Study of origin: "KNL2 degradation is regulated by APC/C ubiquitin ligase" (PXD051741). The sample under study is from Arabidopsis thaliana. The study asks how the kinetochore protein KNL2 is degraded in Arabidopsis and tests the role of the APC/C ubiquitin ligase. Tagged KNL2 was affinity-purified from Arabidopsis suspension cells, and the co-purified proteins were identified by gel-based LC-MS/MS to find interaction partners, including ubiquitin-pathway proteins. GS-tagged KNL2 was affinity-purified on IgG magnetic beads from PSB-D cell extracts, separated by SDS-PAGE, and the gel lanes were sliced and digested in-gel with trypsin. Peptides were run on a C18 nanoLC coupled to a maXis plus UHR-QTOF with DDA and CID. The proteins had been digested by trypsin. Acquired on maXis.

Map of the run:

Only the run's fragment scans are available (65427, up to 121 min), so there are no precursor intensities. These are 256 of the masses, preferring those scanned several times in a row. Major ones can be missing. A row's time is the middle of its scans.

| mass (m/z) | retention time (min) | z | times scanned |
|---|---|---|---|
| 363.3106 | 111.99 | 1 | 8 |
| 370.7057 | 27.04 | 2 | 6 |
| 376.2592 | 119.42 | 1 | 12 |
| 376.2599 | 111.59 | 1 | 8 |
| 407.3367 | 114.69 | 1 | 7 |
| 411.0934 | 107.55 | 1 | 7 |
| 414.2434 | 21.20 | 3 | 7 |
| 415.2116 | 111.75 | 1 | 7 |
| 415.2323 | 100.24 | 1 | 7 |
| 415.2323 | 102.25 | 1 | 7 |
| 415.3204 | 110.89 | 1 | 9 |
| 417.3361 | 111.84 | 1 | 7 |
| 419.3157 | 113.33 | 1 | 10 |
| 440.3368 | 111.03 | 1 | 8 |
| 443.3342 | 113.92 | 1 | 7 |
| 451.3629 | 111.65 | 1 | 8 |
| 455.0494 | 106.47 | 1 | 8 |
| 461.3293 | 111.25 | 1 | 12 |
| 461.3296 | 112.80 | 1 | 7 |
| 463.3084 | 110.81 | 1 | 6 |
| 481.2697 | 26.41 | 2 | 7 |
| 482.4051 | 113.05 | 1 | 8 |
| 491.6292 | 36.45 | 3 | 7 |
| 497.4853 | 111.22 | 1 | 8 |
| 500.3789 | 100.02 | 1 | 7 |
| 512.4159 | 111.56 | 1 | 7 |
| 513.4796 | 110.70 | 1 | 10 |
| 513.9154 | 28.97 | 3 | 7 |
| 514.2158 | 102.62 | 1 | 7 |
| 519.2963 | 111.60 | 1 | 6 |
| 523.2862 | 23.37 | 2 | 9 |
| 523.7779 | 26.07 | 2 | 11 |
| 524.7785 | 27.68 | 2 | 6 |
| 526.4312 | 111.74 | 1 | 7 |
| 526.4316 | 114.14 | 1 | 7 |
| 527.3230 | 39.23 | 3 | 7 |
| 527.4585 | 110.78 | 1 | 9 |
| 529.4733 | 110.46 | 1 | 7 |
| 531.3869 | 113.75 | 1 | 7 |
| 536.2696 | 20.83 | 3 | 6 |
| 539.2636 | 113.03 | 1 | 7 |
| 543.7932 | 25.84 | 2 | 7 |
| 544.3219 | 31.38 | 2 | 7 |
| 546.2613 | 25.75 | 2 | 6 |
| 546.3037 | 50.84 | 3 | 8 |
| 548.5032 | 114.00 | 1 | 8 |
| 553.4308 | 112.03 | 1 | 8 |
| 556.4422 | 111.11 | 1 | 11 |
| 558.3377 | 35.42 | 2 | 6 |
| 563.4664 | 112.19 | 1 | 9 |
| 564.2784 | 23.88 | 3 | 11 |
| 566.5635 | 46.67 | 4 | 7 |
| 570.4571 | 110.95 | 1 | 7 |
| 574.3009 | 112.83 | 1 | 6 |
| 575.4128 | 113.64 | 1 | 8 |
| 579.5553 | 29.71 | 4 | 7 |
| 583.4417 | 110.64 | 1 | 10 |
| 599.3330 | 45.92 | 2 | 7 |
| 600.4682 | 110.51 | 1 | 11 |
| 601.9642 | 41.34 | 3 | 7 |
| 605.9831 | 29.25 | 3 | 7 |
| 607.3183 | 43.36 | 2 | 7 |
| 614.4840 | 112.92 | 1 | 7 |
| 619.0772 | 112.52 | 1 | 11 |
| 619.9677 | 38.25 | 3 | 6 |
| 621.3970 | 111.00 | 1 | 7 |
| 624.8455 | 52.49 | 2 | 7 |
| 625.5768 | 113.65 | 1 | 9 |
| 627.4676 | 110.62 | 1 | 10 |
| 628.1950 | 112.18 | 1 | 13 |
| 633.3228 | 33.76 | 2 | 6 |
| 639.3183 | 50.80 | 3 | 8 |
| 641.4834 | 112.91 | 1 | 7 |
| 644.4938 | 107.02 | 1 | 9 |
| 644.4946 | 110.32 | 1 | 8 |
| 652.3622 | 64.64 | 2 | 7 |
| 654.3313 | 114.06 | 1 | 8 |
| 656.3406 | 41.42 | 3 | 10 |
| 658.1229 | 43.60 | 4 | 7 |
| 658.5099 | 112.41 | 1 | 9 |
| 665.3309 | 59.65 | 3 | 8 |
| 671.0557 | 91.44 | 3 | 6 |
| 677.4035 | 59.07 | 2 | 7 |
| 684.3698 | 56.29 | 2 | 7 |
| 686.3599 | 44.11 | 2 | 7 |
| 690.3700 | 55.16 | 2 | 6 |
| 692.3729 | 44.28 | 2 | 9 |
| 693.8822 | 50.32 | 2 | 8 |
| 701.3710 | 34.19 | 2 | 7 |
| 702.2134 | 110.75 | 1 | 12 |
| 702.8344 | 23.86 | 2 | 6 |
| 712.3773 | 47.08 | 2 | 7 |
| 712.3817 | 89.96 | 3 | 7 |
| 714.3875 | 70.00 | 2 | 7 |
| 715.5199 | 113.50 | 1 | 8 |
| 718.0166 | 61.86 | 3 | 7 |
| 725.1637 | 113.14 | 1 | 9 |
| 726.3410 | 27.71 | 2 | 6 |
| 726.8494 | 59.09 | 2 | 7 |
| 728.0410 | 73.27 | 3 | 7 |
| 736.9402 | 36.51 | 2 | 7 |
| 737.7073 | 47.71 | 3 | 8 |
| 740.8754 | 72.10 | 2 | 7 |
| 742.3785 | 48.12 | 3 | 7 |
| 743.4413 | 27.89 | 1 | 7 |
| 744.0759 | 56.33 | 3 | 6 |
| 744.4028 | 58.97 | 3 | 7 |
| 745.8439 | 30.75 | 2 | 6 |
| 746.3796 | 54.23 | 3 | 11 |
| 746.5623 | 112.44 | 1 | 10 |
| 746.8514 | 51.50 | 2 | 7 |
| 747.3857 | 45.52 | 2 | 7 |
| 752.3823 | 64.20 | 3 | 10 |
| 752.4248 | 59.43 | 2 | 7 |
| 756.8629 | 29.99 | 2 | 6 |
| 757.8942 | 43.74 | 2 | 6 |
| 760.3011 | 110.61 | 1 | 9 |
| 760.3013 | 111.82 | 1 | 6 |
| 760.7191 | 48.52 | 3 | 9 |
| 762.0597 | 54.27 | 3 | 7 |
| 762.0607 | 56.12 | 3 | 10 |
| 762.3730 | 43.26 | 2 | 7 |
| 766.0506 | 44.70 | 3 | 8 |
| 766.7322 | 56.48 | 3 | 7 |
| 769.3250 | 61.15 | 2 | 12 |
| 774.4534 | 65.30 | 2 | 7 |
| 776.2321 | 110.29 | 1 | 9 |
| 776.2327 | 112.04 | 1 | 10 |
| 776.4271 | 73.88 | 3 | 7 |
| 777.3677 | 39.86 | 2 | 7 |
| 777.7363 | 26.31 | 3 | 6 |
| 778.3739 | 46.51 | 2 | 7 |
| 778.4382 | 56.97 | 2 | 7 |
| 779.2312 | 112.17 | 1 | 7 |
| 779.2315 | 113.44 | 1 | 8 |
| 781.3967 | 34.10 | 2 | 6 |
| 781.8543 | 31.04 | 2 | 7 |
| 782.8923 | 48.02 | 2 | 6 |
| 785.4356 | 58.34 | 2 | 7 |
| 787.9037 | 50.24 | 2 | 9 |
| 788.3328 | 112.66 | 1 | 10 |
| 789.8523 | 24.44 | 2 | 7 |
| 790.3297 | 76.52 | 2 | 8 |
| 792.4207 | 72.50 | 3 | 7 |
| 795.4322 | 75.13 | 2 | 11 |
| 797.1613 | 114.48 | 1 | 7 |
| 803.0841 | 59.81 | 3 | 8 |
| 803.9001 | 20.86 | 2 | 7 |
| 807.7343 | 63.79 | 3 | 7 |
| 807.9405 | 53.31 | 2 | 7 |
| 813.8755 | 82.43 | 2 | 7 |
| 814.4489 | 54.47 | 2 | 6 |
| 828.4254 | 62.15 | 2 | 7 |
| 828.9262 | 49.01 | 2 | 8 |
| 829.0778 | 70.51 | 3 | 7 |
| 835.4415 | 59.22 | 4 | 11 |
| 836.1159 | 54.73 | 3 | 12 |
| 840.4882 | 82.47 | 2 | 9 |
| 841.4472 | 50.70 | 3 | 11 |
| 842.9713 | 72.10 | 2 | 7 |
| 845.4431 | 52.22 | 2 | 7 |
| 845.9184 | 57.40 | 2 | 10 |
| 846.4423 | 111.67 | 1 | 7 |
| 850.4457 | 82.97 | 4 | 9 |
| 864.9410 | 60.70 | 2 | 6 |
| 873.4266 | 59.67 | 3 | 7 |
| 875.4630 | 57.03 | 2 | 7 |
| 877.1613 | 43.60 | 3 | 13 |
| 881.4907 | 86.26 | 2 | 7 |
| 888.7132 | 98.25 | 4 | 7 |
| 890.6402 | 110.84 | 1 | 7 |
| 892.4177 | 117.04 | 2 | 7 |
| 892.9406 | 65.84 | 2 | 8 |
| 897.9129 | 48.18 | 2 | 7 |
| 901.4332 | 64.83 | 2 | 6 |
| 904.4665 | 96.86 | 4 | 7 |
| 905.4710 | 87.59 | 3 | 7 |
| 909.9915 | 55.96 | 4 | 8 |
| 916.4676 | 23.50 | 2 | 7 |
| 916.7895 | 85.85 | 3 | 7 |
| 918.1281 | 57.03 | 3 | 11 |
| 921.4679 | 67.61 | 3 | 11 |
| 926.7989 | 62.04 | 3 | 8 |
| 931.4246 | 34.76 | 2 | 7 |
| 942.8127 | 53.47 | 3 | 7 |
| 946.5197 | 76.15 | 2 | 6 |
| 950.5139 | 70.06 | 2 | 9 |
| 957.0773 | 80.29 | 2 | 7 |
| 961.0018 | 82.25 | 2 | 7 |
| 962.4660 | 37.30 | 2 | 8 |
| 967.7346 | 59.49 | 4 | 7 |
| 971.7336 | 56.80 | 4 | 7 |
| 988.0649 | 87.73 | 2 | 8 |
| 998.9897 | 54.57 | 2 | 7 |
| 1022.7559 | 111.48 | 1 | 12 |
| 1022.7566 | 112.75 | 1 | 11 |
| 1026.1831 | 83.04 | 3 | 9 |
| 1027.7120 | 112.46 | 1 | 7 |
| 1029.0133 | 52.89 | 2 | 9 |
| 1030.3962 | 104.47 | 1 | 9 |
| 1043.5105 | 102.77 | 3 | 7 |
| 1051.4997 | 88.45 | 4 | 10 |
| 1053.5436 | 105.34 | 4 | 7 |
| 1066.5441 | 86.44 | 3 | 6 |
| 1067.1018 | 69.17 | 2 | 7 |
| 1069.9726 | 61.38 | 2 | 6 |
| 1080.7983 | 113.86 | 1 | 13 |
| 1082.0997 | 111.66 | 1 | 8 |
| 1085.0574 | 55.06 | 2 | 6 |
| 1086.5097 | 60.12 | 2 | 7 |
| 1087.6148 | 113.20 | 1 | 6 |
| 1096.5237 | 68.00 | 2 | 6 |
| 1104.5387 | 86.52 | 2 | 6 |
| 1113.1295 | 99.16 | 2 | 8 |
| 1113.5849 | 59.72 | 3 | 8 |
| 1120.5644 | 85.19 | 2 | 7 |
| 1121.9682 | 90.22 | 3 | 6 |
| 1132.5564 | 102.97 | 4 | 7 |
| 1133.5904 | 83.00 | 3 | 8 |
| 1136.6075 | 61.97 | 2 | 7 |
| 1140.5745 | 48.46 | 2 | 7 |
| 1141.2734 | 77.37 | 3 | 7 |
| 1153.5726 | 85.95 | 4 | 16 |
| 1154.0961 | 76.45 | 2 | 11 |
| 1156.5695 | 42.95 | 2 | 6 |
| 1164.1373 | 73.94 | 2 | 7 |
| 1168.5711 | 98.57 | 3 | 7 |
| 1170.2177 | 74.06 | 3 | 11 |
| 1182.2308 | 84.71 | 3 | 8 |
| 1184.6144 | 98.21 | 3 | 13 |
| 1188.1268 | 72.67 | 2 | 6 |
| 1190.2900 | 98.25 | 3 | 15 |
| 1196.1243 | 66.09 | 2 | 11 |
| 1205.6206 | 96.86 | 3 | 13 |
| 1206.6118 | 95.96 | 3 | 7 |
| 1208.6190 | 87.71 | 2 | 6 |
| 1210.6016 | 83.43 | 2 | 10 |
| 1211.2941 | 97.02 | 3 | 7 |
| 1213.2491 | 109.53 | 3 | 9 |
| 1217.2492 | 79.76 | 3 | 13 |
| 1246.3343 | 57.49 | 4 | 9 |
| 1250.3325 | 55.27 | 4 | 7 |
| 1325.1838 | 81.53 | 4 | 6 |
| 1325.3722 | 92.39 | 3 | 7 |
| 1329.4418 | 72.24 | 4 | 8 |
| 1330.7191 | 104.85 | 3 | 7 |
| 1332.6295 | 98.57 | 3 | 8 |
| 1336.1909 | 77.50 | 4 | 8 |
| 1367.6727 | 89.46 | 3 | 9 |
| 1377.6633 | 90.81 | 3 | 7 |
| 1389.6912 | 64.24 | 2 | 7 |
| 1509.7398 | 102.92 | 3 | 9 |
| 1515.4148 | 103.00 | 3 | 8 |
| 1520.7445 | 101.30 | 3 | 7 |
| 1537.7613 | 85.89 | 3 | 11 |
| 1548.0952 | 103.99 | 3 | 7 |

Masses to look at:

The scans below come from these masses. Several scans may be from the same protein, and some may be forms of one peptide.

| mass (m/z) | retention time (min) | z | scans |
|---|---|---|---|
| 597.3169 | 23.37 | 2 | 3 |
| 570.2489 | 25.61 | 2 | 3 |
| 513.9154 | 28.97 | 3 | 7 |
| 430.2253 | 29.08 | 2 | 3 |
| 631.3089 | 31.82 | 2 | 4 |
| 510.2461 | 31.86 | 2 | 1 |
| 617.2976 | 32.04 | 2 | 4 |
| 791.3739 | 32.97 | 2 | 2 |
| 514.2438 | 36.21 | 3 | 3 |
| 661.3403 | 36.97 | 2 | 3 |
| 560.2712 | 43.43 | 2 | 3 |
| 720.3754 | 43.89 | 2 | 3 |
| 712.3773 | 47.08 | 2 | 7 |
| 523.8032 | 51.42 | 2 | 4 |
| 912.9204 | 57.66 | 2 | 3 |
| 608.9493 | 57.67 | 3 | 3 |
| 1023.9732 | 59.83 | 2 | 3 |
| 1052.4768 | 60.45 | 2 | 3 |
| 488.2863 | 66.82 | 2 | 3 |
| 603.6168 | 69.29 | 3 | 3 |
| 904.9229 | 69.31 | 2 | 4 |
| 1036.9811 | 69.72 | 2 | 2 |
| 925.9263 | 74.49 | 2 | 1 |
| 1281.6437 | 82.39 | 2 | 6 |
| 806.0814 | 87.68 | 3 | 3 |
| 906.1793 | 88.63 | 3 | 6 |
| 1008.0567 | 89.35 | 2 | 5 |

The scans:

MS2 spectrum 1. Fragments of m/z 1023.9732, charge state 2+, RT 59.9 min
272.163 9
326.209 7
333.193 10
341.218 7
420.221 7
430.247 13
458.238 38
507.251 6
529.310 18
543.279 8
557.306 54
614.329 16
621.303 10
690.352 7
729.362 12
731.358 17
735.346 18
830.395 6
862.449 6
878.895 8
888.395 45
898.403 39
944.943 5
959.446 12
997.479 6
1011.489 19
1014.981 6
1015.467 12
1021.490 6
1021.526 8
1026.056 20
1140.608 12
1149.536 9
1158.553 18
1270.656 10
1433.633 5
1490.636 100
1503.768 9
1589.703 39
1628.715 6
Ion assignments:
- 333.193: y2 +WK
- 420.221: y3 +S
- 507.251: y4 +S
- 621.303: y5 +N
- 735.346: y6 +N
- 898.403: y7 +Y
- 1011.489: y8 +I
- 1158.553: y9 +F
- 1433.633: y11 +DC[+57.0215]
- 1490.636: y12 +G
- 1589.703: y13 +V
- 888.395: y14(2+) +W
- 944.943: y15(2+) +I
- 272.163: b3 +TGI
- 458.238: b4 +W
- 557.306: b5 +V
- 614.329: b6 +G
- 729.362: b7 +D
- 1149.536: b10 +C[+57.0215]FI
- 430.247: a4
- 529.310: a5
- 1014.981: p-H2O(2+)
- 1015.467: p-NH3(2+)
First choice: TGIWVGDC[+57.0215]FIYNNSSWK (confidence 99%)
Protein: Coatomer subunit beta'-2 (At1g52360, Q9C827) (or a close relative)

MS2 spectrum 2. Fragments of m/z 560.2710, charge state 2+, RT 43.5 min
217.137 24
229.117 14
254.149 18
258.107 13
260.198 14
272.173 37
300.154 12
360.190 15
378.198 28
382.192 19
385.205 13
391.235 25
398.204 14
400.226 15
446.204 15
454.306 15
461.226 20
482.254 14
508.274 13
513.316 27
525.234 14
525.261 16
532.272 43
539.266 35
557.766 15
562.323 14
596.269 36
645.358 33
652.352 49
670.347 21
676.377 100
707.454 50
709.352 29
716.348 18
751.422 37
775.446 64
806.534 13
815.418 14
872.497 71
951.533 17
Ion assignments:
- 378.198: y4
- 525.234: y5 +M[+15.9949]
- 596.269: y6 +A
- 709.352: y7 +L
- 360.190: y4-H2O
- 532.272: y6-CH4SO
- 645.358: y7-CH4SO
- 254.149: a3
First choice: [-17.0265]-QLGELAM[+15.9949]SSGK (confidence 90%)
Protein: Coatomer subunit beta'-2 (At1g52360, Q9C827) (or a close relative)

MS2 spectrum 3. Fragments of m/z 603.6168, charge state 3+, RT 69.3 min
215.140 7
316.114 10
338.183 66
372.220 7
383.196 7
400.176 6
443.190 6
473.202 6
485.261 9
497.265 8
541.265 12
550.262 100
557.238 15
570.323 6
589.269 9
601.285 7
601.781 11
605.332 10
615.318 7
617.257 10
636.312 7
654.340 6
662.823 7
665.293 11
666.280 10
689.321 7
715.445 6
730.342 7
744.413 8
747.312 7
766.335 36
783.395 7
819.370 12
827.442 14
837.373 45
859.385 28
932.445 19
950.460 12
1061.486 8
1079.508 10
Ion assignments:
- 338.183: y2 +YR
- 550.262: y4 +PD
- 665.293: y5 +D
- 766.335: y6 +T
- 837.373: y7 +A
- 950.460: y8 +I
- 1079.508: y9 +E
- 617.257: b6
- 730.342: b7 +L
- 859.385: b8 +E
- 819.370: y7-H2O
- 932.445: y8-H2O
- 1061.486: y9-H2O
- 589.269: a6
- 316.114: internal EDA
First choice: GMIEDALEIATDPDYR (confidence 99%)
Protein: Coatomer subunit beta'-2 (At1g52360, Q9C827)

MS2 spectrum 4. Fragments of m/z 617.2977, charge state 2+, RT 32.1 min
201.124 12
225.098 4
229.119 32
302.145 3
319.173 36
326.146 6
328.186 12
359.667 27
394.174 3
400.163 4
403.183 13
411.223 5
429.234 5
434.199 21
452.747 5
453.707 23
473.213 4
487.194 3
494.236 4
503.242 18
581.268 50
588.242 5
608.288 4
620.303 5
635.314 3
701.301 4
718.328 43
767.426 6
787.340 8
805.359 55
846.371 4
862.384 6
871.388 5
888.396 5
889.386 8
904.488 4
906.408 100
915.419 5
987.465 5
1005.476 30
Ion assignments:
- 319.173: y3 +SGR
- 434.199: y4 +D
- 581.268: y5 +F
- 718.328: y6 +H
- 359.667: y6(2+)
- 805.359: y7 +S
- 403.183: y7(2+)
- 906.408: y8 +T
- 453.707: y8(2+)
- 1005.476: y9 +V
- 503.242: y9(2+)
- 229.119: b2 +DL
- 328.186: b3 +V
- 429.234: b4 +T
- 915.419: b8
- 302.145: y3-NH3
- 701.301: y6-NH3
- 394.174: y7-H2O(2+)
- 888.396: y8-H2O
- 889.386: y8-NH3
- 987.465: y9-H2O
- 494.236: y9-H2O(2+)
- 411.223: b4-H2O
- 635.314: b6-H2O
- 201.124: a2
- 608.288: p-H2O(2+)
- 225.098: internal SH
- 326.146: internal TSH
- 400.163: internal HFD
- 473.213: internal TSHF
- 487.194: internal SHFD
First choice: DLVTSHFDSGR (confidence 99%)
Protein: Coatomer subunit beta'-2 (At1g52360, Q9C827)

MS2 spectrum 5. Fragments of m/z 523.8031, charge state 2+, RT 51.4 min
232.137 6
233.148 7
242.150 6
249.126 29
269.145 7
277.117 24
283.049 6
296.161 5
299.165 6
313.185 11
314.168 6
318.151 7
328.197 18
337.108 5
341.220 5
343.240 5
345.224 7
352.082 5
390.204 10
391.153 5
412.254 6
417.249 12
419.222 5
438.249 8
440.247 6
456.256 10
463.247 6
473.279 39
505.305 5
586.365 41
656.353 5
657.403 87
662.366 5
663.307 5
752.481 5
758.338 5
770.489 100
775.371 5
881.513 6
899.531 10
Ion assignments:
- 232.137: y2 +GR
- 345.224: y3 +L
- 473.279: y4 +Q
- 586.365: y5 +I
- 657.403: y6 +A
- 770.489: y7 +L
- 899.531: y8 +E
- 277.117: b2 +FE
- 390.204: b3 +L
- 328.197: y3-NH3
- 456.256: y4-NH3
- 881.513: y8-H2O
- 249.126: a2
- 242.150: internal IQ
- 296.161: internal ELA-H2O
- 313.185: internal AIQ
- 314.168: internal ELA
- 412.254: internal IQLG
First choice: FELAIQLGR (confidence 98%)
Protein: Coatomer subunit beta'-2 (At1g52360, Q9C827) (or a close relative)

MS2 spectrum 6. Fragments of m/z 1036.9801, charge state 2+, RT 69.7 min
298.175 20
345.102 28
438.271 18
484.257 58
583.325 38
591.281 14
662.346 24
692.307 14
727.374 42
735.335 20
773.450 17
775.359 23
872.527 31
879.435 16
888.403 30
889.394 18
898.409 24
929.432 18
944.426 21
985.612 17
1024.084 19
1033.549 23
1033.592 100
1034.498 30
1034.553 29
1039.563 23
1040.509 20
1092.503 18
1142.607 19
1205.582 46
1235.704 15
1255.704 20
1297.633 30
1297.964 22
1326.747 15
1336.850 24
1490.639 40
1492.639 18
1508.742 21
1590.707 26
Ion assignments:
- 898.409: y7
- 1490.639: y12
- 888.403: y14(2+) +WV
- 298.175: b3 +[+26.0157]-TGI
- 484.257: b4 +W
- 583.325: b5 +V
First choice: [+26.0157]-TGIWVGDC[+57.0215]FIYNNSSWK (confidence 40%)
Protein: Coatomer subunit beta'-2 (At1g52360, Q9C827) (or a close relative), if the peptide is right

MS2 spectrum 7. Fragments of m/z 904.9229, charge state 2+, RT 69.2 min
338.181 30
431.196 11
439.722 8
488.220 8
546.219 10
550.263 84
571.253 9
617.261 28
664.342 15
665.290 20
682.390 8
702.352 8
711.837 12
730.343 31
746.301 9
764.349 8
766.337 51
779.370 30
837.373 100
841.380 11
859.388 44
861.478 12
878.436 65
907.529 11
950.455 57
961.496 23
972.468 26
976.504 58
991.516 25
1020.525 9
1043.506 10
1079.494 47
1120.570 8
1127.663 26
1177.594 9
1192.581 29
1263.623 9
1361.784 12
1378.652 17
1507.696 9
Same neutral mass as scan 3, in a different charge state and at about the same time. The peaks in common include that scan's b8, y2, y4, y5, y6, y7, y8 and y9.
Ion assignments:
- 338.181: y2 +YR
- 550.263: y4 +PD
- 665.290: y5 +D
- 766.337: y6 +T
- 837.373: y7 +A
- 950.455: y8 +I
- 1079.494: y9 +E
- 1192.581: y10 +L
- 1263.623: y11 +A
- 1378.652: y12 +D
- 1507.696: y13 +E
- 431.196: b4
- 546.219: b5 +D
- 617.261: b6 +A
- 730.343: b7 +L
- 859.388: b8 +E
- 972.468: b9 +I
- 1043.506: b10 +A
- 841.380: b8-H2O
- 702.352: a7
First choice: GMIEDALEIATDPDYR (confidence 99%)
Protein: Coatomer subunit beta'-2 (At1g52360, Q9C827)

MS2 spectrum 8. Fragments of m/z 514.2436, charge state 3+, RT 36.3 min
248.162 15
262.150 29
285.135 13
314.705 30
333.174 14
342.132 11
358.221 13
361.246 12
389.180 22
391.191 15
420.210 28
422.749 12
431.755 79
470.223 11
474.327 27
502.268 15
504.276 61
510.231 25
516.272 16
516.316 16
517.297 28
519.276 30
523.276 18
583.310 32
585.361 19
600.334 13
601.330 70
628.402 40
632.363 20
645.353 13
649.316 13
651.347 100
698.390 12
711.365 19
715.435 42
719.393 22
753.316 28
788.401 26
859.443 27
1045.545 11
Ion assignments:
- 262.150: y2 +SR
- 391.191: y3 +E
- 504.276: y4 +L
- 651.347: y5 +F
- 788.401: y6 +H
- 859.443: y7 +A
- 1045.545: y9 +SV
- 523.276: y9(2+)
- 649.316: y11(2+) +HN[+0.9840]
- 753.316: b7
First choice: DQHN[+0.9840]SVAHFLESR (confidence 95%)
Protein: Coatomer subunit beta'-2 (At1g52360, Q9C827)

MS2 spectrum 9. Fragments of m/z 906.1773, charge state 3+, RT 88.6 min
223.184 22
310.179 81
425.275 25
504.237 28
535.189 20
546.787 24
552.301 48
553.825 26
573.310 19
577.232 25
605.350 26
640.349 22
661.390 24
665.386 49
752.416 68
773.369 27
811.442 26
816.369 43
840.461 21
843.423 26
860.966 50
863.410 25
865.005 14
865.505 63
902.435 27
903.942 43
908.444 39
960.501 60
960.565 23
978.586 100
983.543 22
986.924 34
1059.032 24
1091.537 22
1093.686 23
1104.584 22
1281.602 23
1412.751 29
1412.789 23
Ion assignments:
- 310.179: y2 +YK
- 552.301: y4 +IE
- 665.386: y5 +L
- 752.416: y6 +S
- 865.505: y7 +L
- 978.586: y8 +L
- 1412.789: y12
- 546.787: b9(2+)
- 960.565: y8-H2O
- 860.966: b15-H2O(2+)
First choice: VFLVDKEFNVIGYTLLLSLIEYK (confidence 90%)
Protein: Coatomer subunit beta'-2 (At1g52360, Q9C827)

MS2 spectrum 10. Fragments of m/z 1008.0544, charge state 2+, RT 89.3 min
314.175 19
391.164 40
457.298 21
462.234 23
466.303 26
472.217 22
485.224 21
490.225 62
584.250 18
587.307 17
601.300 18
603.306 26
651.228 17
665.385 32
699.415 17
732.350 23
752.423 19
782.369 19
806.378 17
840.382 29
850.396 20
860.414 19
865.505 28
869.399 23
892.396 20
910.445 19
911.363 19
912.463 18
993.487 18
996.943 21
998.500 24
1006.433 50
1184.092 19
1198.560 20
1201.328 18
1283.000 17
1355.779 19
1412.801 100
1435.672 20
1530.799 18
Against scan 9, this peptide measures about 701.42 Da lighter. Shared peaks include that scan's y5, y6, y7 and y12.
Ion assignments:
- 665.385: y5
- 752.423: y6 +S
- 865.505: y7 +L
- 1355.779: y11
- 1412.801: y12 +G
- 391.164: b3 +EFN
- 490.225: b4 +V
- 603.306: b5 +I
- 472.217: b4-H2O
- 806.378: b7-NH3
- 462.234: a4
First choice: EFNVIGYTLLLSLIEYK (confidence 90%)
Protein: Coatomer subunit beta'-2 (At1g52360, Q9C827) (or a close relative)

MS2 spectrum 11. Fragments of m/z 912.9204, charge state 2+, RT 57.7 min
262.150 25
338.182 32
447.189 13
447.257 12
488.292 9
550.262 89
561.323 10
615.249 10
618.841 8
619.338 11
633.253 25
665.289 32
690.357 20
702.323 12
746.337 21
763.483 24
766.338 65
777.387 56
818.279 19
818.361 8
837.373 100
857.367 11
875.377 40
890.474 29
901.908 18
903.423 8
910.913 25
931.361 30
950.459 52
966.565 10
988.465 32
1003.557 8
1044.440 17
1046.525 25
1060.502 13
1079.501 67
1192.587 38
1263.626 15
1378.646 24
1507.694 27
Relative to scan 7, this peptide measures about 15.99 Da heavier. Recurring here: scan 7's y6, y7, y8, y9, y10, y11, y12 and y13. Shifted by that mass: that scan's b4 to 447.189, b6 to 633.253, b7 to 746.337, b8 to 875.377, b9 to 988.465.
Ion assignments:
- 338.182: y2 +YR
- 550.262: y4 +PD
- 665.289: y5 +D
- 766.338: y6 +T
- 837.373: y7 +A
- 950.459: y8 +I
- 1079.501: y9 +E
- 1192.587: y10 +L
- 1263.626: y11 +A
- 1378.646: y12 +D
- 1507.694: y13 +E
- 447.189: b4
- 633.253: b6 +DA
- 746.337: b7 +L
- 875.377: b8 +E
- 988.465: b9 +I
- 615.249: b6-H2O
- 857.367: b8-H2O
First choice: GM[+15.9949]IEDALEIATDPDYR (confidence 99%)
Protein: Coatomer subunit beta'-2 (At1g52360, Q9C827)

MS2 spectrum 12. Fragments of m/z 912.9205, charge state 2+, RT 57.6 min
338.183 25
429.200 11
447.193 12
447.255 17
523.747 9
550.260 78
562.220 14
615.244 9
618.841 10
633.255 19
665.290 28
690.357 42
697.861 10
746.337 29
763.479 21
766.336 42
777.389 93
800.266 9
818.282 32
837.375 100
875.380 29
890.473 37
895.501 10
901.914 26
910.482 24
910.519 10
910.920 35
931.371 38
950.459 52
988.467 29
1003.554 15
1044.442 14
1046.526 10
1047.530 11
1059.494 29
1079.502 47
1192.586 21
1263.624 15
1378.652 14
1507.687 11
The same precursor as scan 11 and at about the same time. Recurring here: that scan's y6, y7, y8, y9, y10, y11, y12 and y13.
Ion assignments:
- 338.183: y2 +YR
- 550.260: y4 +PD
- 665.290: y5 +D
- 766.336: y6 +T
- 837.375: y7 +A
- 950.459: y8 +I
- 1079.502: y9 +E
- 1192.586: y10 +L
- 1263.624: y11 +A
- 1378.652: y12 +D
- 1507.687: y13 +E
- 447.193: b4
- 562.220: b5 +D
- 633.255: b6 +A
- 746.337: b7 +L
- 875.380: b8 +E
- 988.467: b9 +I
- 615.244: b6-H2O
- 429.200: internal IEDA
First choice: GM[+15.9949]IEDALEIATDPDYR (confidence 99%)
Protein: Coatomer subunit beta'-2 (At1g52360, Q9C827)

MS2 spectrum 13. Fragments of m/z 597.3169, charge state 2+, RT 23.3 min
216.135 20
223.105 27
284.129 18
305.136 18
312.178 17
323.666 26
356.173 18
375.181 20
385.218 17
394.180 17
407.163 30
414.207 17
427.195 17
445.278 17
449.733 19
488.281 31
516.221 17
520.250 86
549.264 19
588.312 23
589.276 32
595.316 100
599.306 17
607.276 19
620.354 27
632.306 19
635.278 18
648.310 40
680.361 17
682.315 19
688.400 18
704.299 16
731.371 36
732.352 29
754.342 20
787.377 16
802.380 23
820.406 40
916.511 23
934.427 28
Ion assignments:
- 445.278: y4
- 916.511: y8
- 407.163: b3 +[+26.0157]-HNE
- 520.250: b4 +I
- 648.310: b5 +Q
- 375.181: b6(2+) +T
- 820.406: b7 +A
- 934.427: b8 +N
- 802.380: b7-H2O
- 588.312: p-H2O(2+)
First choice: [+26.0157]-HNEIQTANIK (confidence 90%)
Protein: Coatomer subunit beta'-2 (At1g52360, Q9C827) (or a close relative)

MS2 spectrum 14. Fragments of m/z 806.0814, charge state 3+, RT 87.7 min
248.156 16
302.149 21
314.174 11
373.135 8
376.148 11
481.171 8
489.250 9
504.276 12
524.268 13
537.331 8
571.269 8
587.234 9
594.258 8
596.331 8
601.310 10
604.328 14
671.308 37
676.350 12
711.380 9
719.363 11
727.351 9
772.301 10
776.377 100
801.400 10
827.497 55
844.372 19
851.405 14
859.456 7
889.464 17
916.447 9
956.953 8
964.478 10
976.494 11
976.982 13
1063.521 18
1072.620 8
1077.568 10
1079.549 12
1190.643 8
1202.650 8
Ion assignments:
- 248.156: y2 +TK
- 604.328: y6
- 719.363: y7 +D
- 776.377: y8 +G
- 889.464: y9 +L
- 976.494: y10 +S
- 1063.521: y11 +S
- 481.171: b4
- 594.258: b5 +L
- 851.405: b8 +SGL
- 964.478: b9 +L
- 1077.568: b10 +L
- 1190.643: b11 +L
- 859.456: y17-H2O(2+)
- 373.135: internal GDAE
First choice: YAMDLSGLLLLYSSLGDAEGVTK (confidence 99%)
Protein: Coatomer subunit beta'-2 (At1g52360, Q9C827)

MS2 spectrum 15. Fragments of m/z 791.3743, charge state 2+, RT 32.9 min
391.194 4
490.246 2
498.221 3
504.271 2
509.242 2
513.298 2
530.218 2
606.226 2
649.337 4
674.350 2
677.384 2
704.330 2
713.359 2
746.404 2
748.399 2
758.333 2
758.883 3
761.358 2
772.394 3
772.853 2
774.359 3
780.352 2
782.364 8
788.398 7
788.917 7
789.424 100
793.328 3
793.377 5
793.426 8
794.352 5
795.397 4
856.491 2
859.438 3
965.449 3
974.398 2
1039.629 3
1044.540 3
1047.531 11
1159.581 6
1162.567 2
Against scan 8, the neutral mass is about 41.03 Da heavier. Recurring here: that scan's y3, y4, y6 and y7. Moved by the same mass: scan 8's b7 to 794.352.
Ion assignments:
- 391.194: y3 +ESR
- 504.271: y4 +L
- 788.398: y6 +HF
- 859.438: y7 +A
- 1159.581: y10 +NSV
- 794.352: b7
- 704.330: b12(2+)
- 606.226: b5-H2O
- 782.364: p-H2O(2+)
First choice: [+42.0106]-DQHNSVAHFLESR (confidence 55%)
Protein: Coatomer subunit beta'-2 (At1g52360, Q9C827), if the peptide is right

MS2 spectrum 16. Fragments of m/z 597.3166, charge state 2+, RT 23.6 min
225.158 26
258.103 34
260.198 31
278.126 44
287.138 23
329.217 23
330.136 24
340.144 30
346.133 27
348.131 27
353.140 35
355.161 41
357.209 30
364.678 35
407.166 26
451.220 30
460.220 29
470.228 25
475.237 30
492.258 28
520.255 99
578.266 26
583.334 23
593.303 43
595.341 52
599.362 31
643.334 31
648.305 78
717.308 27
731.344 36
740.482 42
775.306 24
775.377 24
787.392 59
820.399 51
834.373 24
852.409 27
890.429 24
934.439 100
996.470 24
Same precursor as scan 13 and at about the same time. Shared peaks include that scan's b3, b4, b7 and b8.
Ion assignments:
- 260.198: y2 +IK
- 278.126: b2 +[+26.0157]-HN
- 407.166: b3 +E
- 520.255: b4 +I
- 820.399: b7 +QTA
- 934.439: b8 +N
- 731.344: b6-H2O
- 492.258: a4
- 287.138: internal TAN
First choice: [+26.0157]-HNEIQTANIK (confidence 70%)
Protein: Coatomer subunit beta'-2 (At1g52360, Q9C827) (or a close relative), if the peptide is right

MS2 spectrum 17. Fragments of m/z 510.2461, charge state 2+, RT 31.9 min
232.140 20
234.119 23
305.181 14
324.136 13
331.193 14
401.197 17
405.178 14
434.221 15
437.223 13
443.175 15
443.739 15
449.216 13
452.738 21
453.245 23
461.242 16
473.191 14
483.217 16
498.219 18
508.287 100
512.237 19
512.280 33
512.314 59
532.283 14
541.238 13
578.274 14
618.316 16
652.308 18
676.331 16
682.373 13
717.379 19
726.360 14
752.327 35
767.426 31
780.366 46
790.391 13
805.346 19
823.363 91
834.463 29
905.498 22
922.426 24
Ion assignments:
- 305.181: y3 +TGK
- 752.327: y7
- 823.363: y8 +A
- 922.426: y9 +V
- 805.346: y8-H2O
First choice: PVASMDNTGK (confidence 80%)
Protein: Coatomer subunit beta'-2 (At1g52360, Q9C827), if the peptide is right

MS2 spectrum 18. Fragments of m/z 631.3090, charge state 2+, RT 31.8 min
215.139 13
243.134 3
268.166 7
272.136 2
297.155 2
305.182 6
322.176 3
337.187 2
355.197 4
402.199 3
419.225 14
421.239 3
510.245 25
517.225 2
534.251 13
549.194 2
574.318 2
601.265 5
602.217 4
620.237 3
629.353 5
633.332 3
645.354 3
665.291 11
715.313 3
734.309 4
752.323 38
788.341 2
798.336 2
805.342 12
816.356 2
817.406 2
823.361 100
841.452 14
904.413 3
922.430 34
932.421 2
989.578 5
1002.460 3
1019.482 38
Ion assignments:
- 305.182: y3 +TGK
- 419.225: y4 +N
- 534.251: y5 +D
- 665.291: y6 +M
- 752.323: y7 +S
- 823.361: y8 +A
- 922.430: y9 +V
- 1019.482: y10 +P
- 510.245: y10(2+)
- 243.134: b2 +EI
- 402.199: y4-NH3
- 517.225: y5-NH3
- 734.309: y7-H2O
- 904.413: y9-H2O
- 1002.460: y10-NH3
- 322.176: b3-H2O
- 215.139: a2
- 268.166: internal PVA
- 355.197: internal PVAS
- 601.265: internal PVASMD
First choice: EIPVASMDNTGK (confidence 99%)
Protein: Coatomer subunit beta'-2 (At1g52360, Q9C827)

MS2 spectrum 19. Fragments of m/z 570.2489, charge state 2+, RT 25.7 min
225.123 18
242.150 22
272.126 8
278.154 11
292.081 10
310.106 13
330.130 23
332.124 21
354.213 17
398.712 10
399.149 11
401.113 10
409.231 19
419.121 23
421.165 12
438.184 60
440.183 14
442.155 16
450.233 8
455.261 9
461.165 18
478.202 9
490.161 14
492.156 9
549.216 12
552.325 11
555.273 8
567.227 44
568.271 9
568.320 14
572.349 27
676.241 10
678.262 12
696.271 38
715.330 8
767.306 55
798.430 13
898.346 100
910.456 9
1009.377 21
Ion assignments:
- 278.154: y2 +MK
- 438.184: y3 +C[+57.0215]
- 567.227: y4 +E
- 696.271: y5 +E
- 767.306: y6 +A
- 898.346: y7 +M
- 242.150: b2 +LQ
- 549.216: y4-H2O
- 678.262: y5-H2O
- 1009.377: y8-NH3
- 225.123: b2-NH3
- 292.081: internal C[+57.0215]M
- 330.130: internal AEE
- 401.113: internal EEC[+57.0215]-H2O
- 419.121: internal EEC[+57.0215]
- 490.161: internal AEEC[+57.0215]
First choice: LQMAEEC[+57.0215]MK (confidence 99%)
Protein: Coatomer subunit beta'-2 (At1g52360, Q9C827)

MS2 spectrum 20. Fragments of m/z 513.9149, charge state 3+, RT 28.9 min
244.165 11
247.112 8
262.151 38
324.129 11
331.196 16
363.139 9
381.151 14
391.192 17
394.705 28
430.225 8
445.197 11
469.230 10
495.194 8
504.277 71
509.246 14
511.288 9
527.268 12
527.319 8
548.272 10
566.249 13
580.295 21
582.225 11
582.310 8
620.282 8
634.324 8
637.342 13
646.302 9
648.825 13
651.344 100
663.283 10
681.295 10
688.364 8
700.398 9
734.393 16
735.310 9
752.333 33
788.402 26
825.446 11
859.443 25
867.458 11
Relative to scan 8, this peptide measures about 0.99 Da lighter. The peaks in common include that scan's y2, y3, y4, y5, y6 and y7. Moved by the same mass, divided by the ion's charge: scan 8's b7 to 752.333, y11(2+) to 648.825.
Ion assignments:
- 262.151: y2 +SR
- 391.192: y3 +E
- 504.277: y4 +L
- 651.344: y5 +F
- 788.402: y6 +H
- 394.705: y6(2+)
- 859.443: y7 +A
- 430.225: y7(2+)
- 580.295: y10(2+) +NSV
- 648.825: y11(2+) +H
- 381.151: b3 +DQH
- 495.194: b4 +N
- 582.225: b5 +S
- 681.295: b6 +V
- 752.333: b7 +A
- 445.197: b8(2+) +H
- 634.324: y5-NH3
- 363.139: b3-H2O
- 663.283: b6-H2O
- 735.310: b7-NH3
First choice: DQHNSVAHFLESR (confidence 99%)
Protein: Coatomer subunit beta'-2 (At1g52360, Q9C827)

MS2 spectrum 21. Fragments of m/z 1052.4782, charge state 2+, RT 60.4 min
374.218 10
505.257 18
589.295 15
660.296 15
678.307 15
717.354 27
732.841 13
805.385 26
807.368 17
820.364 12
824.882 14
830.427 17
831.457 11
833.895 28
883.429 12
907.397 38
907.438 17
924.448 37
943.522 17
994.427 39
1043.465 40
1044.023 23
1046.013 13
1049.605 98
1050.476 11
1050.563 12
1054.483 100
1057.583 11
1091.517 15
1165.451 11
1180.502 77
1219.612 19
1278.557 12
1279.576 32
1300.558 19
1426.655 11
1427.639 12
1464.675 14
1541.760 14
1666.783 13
Ion assignments:
- 505.257: y4
- 820.364: y7 +EGE
- 907.397: y8 +S
- 994.427: y9 +S
- 1180.502: y10 +W
- 1279.576: y11 +V
- 1426.655: y12 +F
- 678.307: b7
- 924.448: b9 +FV
- 660.296: b7-H2O
- 807.368: b8-H2O
- 1043.465: p-H2O(2+)
First choice: SFGSGLEFVWSSEGEC[+57.0215]AVR (confidence 90%)
Protein: Coatomer subunit beta'-2 (At1g52360, Q9C827) (or a close relative)

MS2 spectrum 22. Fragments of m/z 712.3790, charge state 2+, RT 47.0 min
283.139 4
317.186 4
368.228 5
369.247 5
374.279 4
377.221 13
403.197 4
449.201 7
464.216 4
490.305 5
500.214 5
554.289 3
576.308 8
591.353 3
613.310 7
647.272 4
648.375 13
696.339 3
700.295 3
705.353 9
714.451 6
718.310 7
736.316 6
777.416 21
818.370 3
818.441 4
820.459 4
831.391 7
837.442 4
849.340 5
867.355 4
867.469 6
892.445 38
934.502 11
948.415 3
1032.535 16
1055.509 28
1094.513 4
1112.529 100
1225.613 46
Ion assignments:
- 377.221: y3 +MVK
- 490.305: y4 +I
- 591.353: y5 +T
- 648.375: y6 +G
- 777.416: y7 +E
- 892.445: y8 +D
- 1055.509: y9 +Y
- 1112.529: y10 +G
- 1225.613: y11 +I
- 613.310: y11(2+)
- 369.247: b4
- 1094.513: y10-H2O
- 449.201: internal IGYD
First choice: VVIGYDEGTIMVK (confidence 99%)
Protein: Coatomer subunit beta'-2 (At1g52360, Q9C827) (or a close relative)

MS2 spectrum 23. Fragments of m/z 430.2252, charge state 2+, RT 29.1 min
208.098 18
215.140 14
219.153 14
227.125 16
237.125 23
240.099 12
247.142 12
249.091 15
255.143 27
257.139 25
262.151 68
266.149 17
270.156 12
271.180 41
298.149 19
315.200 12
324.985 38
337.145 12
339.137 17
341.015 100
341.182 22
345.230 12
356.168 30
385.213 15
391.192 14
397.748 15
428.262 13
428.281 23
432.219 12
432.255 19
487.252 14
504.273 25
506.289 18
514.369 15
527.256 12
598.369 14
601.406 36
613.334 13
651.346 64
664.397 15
Against scan 20, the neutral mass is about 680.29 Da lighter. Recurring here: scan 20's y2, y3, y4 and y5.
Ion assignments:
- 262.151: y2 +SR
- 391.192: y3 +E
- 504.273: y4 +L
- 651.346: y5 +F
- 356.168: b3 +AHF
- 487.252: y4-NH3
- 527.256: internal HFLE
First choice: AHFLESR (confidence 95%)
Protein: Coatomer subunit beta'-2 (At1g52360, Q9C827) (or a close relative)

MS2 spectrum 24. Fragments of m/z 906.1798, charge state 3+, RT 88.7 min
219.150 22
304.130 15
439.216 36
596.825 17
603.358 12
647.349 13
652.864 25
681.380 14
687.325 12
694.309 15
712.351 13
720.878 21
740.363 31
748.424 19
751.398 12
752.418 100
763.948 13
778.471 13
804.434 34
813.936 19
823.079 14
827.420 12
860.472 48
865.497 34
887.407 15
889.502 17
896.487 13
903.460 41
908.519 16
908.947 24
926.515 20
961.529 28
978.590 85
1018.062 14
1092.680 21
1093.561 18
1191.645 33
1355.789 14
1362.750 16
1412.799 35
The same precursor as scan 9 and at about the same time. Shared peaks include that scan's y6, y7, y8 and y12.
Ion assignments:
- 439.216: y3 +EYK
- 752.418: y6 +SLI
- 865.497: y7 +L
- 978.590: y8 +L
- 1355.789: y11 +YTL
- 1412.799: y12 +G
- 1191.645: b10
- 652.864: b11(2+) +I
- 681.380: b12(2+) +G
- 926.515: b16(2+)
- 804.434: b14-H2O(2+)
- 1018.062: b18-NH3(2+)
- 219.150: a2
First choice: VFLVDKEFNVIGYTLLLSLIEYK (confidence 90%)
Protein: Coatomer subunit beta'-2 (At1g52360, Q9C827)

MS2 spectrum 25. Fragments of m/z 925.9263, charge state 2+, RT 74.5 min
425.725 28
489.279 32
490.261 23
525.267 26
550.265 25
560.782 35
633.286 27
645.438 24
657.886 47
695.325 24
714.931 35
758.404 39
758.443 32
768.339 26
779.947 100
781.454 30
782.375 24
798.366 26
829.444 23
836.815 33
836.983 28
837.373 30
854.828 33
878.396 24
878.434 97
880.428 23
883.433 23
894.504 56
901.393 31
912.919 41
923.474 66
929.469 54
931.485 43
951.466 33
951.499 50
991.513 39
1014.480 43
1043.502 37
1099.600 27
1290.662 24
Ion assignments: no assignments
First choice: unidentified

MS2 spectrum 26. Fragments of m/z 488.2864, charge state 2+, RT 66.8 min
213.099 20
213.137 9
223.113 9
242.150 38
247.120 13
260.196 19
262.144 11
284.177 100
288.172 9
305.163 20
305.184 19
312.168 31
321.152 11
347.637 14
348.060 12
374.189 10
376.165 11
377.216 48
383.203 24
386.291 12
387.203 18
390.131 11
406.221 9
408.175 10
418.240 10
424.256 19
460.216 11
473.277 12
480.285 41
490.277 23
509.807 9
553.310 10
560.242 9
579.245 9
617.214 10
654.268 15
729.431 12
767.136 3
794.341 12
Ion assignments:
- 260.196: y2 +IK
- 480.285: y4 +GY
- 312.168: b2 +[+26.0157]-VW
- 383.203: b3 +A
- 553.310: b5 +IG
- 284.177: a2
- 242.150: internal AIG
First choice: [+26.0157]-VWAIGYIK (confidence 90%)
Protein: Coatomer subunit beta'-2 (At1g52360, Q9C827) (or a close relative)

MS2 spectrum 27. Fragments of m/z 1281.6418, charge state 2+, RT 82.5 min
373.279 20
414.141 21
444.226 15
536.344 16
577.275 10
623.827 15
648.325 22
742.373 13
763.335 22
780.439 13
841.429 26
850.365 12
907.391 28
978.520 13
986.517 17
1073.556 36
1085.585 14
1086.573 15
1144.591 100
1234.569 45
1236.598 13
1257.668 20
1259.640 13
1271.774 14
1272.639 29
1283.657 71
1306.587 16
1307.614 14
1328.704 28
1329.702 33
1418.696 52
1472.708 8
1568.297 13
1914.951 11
Ion assignments:
- 373.279: y3 +ILK
- 536.344: y4 +Y
- 986.517: y8
- 1073.556: y9 +S
- 1144.591: y10 +A
- 1257.668: y11 +I
- 1328.704: y12 +A
- 1914.951: y18
- 577.275: b4
- 648.325: b5 +A
- 763.335: b6 +D
- 850.365: b7 +S
- 907.391: b8 +G
- 1234.569: b11 +DLV
- 1418.696: b13 +AI
- 1472.708: b14-NH3
- 1272.639: p-H2O(2+)
- 1329.702: y12 13C
First choice: NLYWADSGDLVAIASDTSFYILK (confidence 99%)
Protein: Coatomer subunit beta'-2 (At1g52360, Q9C827) (or a close relative)

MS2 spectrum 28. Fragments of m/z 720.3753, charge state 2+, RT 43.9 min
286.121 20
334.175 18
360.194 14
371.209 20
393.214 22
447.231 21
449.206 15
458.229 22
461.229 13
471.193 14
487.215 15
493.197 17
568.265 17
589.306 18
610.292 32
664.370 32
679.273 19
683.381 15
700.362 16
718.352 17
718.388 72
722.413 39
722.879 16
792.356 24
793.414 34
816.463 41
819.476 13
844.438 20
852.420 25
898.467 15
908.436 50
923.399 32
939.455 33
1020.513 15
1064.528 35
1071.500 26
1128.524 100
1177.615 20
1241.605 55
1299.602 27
Compared with scan 22, this peptide measures about 15.99 Da heavier. Moved by the same mass: that scan's y3 to 393.214, y6 to 664.370, y7 to 793.414, y8 to 908.436, y9 to 1071.500.
Ion assignments:
- 393.214: y3 +M[+15.9949]VK
- 664.370: y6 +GTI
- 793.414: y7 +E
- 908.436: y8 +D
- 1071.500: y9 +Y
- 1128.524: y10 +G
- 1241.605: y11 +I
- 844.438: y8-CH4SO
- 1064.528: y10-CH4SO
- 334.175: internal IGY
- 360.194: internal IM[+15.9949]V
First choice: VVIGYDEGTIM[+15.9949]VK (confidence 99%)
Protein: Coatomer subunit beta'-2 (At1g52360, Q9C827) (or a close relative)

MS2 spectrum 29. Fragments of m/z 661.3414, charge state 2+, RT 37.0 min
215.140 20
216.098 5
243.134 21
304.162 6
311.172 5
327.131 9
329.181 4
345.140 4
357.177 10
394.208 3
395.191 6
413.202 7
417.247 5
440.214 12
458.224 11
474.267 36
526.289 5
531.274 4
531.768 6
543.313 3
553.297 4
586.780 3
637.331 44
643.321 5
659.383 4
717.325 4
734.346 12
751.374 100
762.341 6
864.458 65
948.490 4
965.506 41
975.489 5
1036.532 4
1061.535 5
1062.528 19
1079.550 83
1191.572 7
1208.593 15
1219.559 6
Ion assignments:
- 304.162: y2 +ER
- 417.247: y3 +L
- 474.267: y4 +G
- 637.331: y5 +Y
- 751.374: y6 +N
- 864.458: y7 +L
- 965.506: y8 +T
- 1079.550: y9 +N
- 1208.593: y10 +E
- 243.134: b2 +LE
- 357.177: b3 +N
- 458.224: b4 +T
- 734.346: y6-NH3
- 1061.535: y9-H2O
- 1062.528: y9-NH3
- 531.274: y9-H2O(2+)
- 531.768: y9-NH3(2+)
- 1191.572: y10-NH3
- 440.214: b4-H2O
- 553.297: b5-H2O
- 215.140: a2
- 329.181: a3
- 216.098: internal NT
- 327.131: internal ENT-H2O
- 345.140: internal ENT
First choice: LENTLNYGLER (confidence 99%)
Protein: Coatomer subunit beta'-2 (At1g52360, Q9C827) (or a close relative)

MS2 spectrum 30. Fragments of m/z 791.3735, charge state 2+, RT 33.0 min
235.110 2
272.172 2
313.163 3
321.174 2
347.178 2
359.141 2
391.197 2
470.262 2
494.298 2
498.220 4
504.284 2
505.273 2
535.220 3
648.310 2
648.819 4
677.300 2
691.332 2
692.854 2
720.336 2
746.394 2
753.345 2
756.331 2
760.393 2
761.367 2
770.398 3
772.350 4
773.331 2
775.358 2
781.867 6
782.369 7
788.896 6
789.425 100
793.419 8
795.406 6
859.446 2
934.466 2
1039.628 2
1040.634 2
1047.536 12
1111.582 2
Ion assignments: no assignments
First choice: no peptide assigned

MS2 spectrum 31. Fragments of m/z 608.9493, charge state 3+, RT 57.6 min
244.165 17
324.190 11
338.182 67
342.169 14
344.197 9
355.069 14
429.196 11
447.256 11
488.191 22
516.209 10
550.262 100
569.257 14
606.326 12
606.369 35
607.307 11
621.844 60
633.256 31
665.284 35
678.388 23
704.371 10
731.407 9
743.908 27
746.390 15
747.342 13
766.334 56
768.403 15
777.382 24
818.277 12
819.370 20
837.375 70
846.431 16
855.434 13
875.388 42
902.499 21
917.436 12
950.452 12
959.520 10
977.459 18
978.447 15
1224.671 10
Same neutral mass as scan 11, at another charge and at about the same time. The peaks in common include that scan's b6, b8, y2, y4, y5, y6, y7 and y8.
Ion assignments:
- 338.182: y2 +YR
- 550.262: y4 +PD
- 665.284: y5 +D
- 766.334: y6 +T
- 837.375: y7 +A
- 950.452: y8 +I
- 633.256: b6
- 875.388: b8 +LE
- 819.370: y7-H2O
- 569.257: b6-CH4SO
- 429.196: internal IEDA
First choice: GM[+15.9949]IEDALEIATDPDYR (confidence 90%)
Protein: Coatomer subunit beta'-2 (At1g52360, Q9C827)

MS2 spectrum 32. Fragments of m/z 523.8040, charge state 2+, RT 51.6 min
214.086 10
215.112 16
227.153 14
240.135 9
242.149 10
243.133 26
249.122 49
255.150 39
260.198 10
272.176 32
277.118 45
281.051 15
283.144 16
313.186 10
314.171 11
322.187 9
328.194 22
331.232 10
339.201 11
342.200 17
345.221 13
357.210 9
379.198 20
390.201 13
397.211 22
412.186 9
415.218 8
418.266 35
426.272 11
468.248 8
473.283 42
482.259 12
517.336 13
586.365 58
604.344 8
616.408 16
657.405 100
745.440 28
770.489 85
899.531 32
Same precursor as scan 5 and at about the same time. Recurring here: scan 5's b2, b3, y3, y4, y5, y6, y7 and y8.
Ion assignments:
- 345.221: y3 +LGR
- 473.283: y4 +Q
- 586.365: y5 +I
- 657.405: y6 +A
- 770.489: y7 +L
- 899.531: y8 +E
- 277.118: b2 +FE
- 390.201: b3 +L
- 215.112: y2-NH3
- 328.194: y3-NH3
- 249.122: a2
- 242.149: internal IQ
- 243.133: internal EL
- 313.186: internal AIQ
- 314.171: internal ELA
- 426.272: internal LAIQ
First choice: FELAIQLGR (confidence 95%)
Protein: Coatomer subunit beta'-2 (At1g52360, Q9C827) (or a close relative)
Likely interfering peptide: WLEVVSALK/2 at m/z 522.81, with y2 260.198, y3 331.232, y4 418.266, y5 517.336, y7 745.440

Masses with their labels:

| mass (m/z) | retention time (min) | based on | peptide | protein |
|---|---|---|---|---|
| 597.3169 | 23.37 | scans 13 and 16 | [+26.0157]-HNEIQTANIK | At1g52360 (or a close relative) |
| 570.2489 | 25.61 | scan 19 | LQMAEEC[+57.0215]MK | At1g52360 |
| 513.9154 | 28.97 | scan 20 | DQHNSVAHFLESR | At1g52360 |
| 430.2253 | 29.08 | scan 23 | AHFLESR | At1g52360 (or a close relative) |
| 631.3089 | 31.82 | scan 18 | EIPVASMDNTGK | At1g52360 |
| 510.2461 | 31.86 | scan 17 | PVASMDNTGK (uncertain) | At1g52360, if the peptide is right |
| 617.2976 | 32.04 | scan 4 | DLVTSHFDSGR | At1g52360 |
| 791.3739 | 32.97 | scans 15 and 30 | [+42.0106]-DQHNSVAHFLESR (uncertain) | At1g52360, if the peptide is right |
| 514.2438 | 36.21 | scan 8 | DQHN[+0.9840]SVAHFLESR | At1g52360 |
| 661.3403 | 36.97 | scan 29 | LENTLNYGLER | At1g52360 (or a close relative) |
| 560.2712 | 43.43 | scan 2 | [-17.0265]-QLGELAM[+15.9949]SSGK | At1g52360 (or a close relative) |
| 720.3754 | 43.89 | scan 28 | VVIGYDEGTIM[+15.9949]VK | At1g52360 (or a close relative) |
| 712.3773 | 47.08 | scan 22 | VVIGYDEGTIMVK | At1g52360 (or a close relative) |
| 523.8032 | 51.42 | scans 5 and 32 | FELAIQLGR | At1g52360 (or a close relative) |
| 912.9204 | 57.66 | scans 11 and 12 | GM[+15.9949]IEDALEIATDPDYR | At1g52360 |
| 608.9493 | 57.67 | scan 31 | GM[+15.9949]IEDALEIATDPDYR | At1g52360 |
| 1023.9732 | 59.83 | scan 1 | TGIWVGDC[+57.0215]FIYNNSSWK | At1g52360 (or a close relative) |
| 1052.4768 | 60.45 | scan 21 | SFGSGLEFVWSSEGEC[+57.0215]AVR | At1g52360 (or a close relative) |
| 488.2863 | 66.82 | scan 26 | [+26.0157]-VWAIGYIK | At1g52360 (or a close relative) |
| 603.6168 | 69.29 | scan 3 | GMIEDALEIATDPDYR | At1g52360 |
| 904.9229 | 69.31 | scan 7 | GMIEDALEIATDPDYR | At1g52360 |
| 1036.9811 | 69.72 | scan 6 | [+26.0157]-TGIWVGDC[+57.0215]FIYNNSSWK (only a guess) | At1g52360 (or a close relative), if the peptide is right |
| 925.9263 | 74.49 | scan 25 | unlabelled | - |
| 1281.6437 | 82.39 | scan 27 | NLYWADSGDLVAIASDTSFYILK | At1g52360 (or a close relative) |
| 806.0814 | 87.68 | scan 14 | YAMDLSGLLLLYSSLGDAEGVTK | At1g52360 |
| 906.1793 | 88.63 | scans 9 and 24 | VFLVDKEFNVIGYTLLLSLIEYK | At1g52360 |
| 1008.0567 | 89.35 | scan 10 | EFNVIGYTLLLSLIEYK | At1g52360 (or a close relative) |

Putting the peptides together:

- Scans 1, 2, 3, 4, 5, 7, 8, 9, 10, 11, 12, 13, 14, 18, 19, 20, 21, 22, 23, 24, 26, 27, 28, 29, 31 and 32: 18 peptides of Coatomer subunit beta'-2 (At1g52360, Q9C827). These scans cover residues 263-281, 286-298, 302-313, 319-328, 388-406, 468-490, 494-504, 527-543, 574-596, 617-654 and 673-715 of its 926 residues. 11 of the peptides could also come from a close relative. Scans 6, 15, 16 and 17 may belong here too.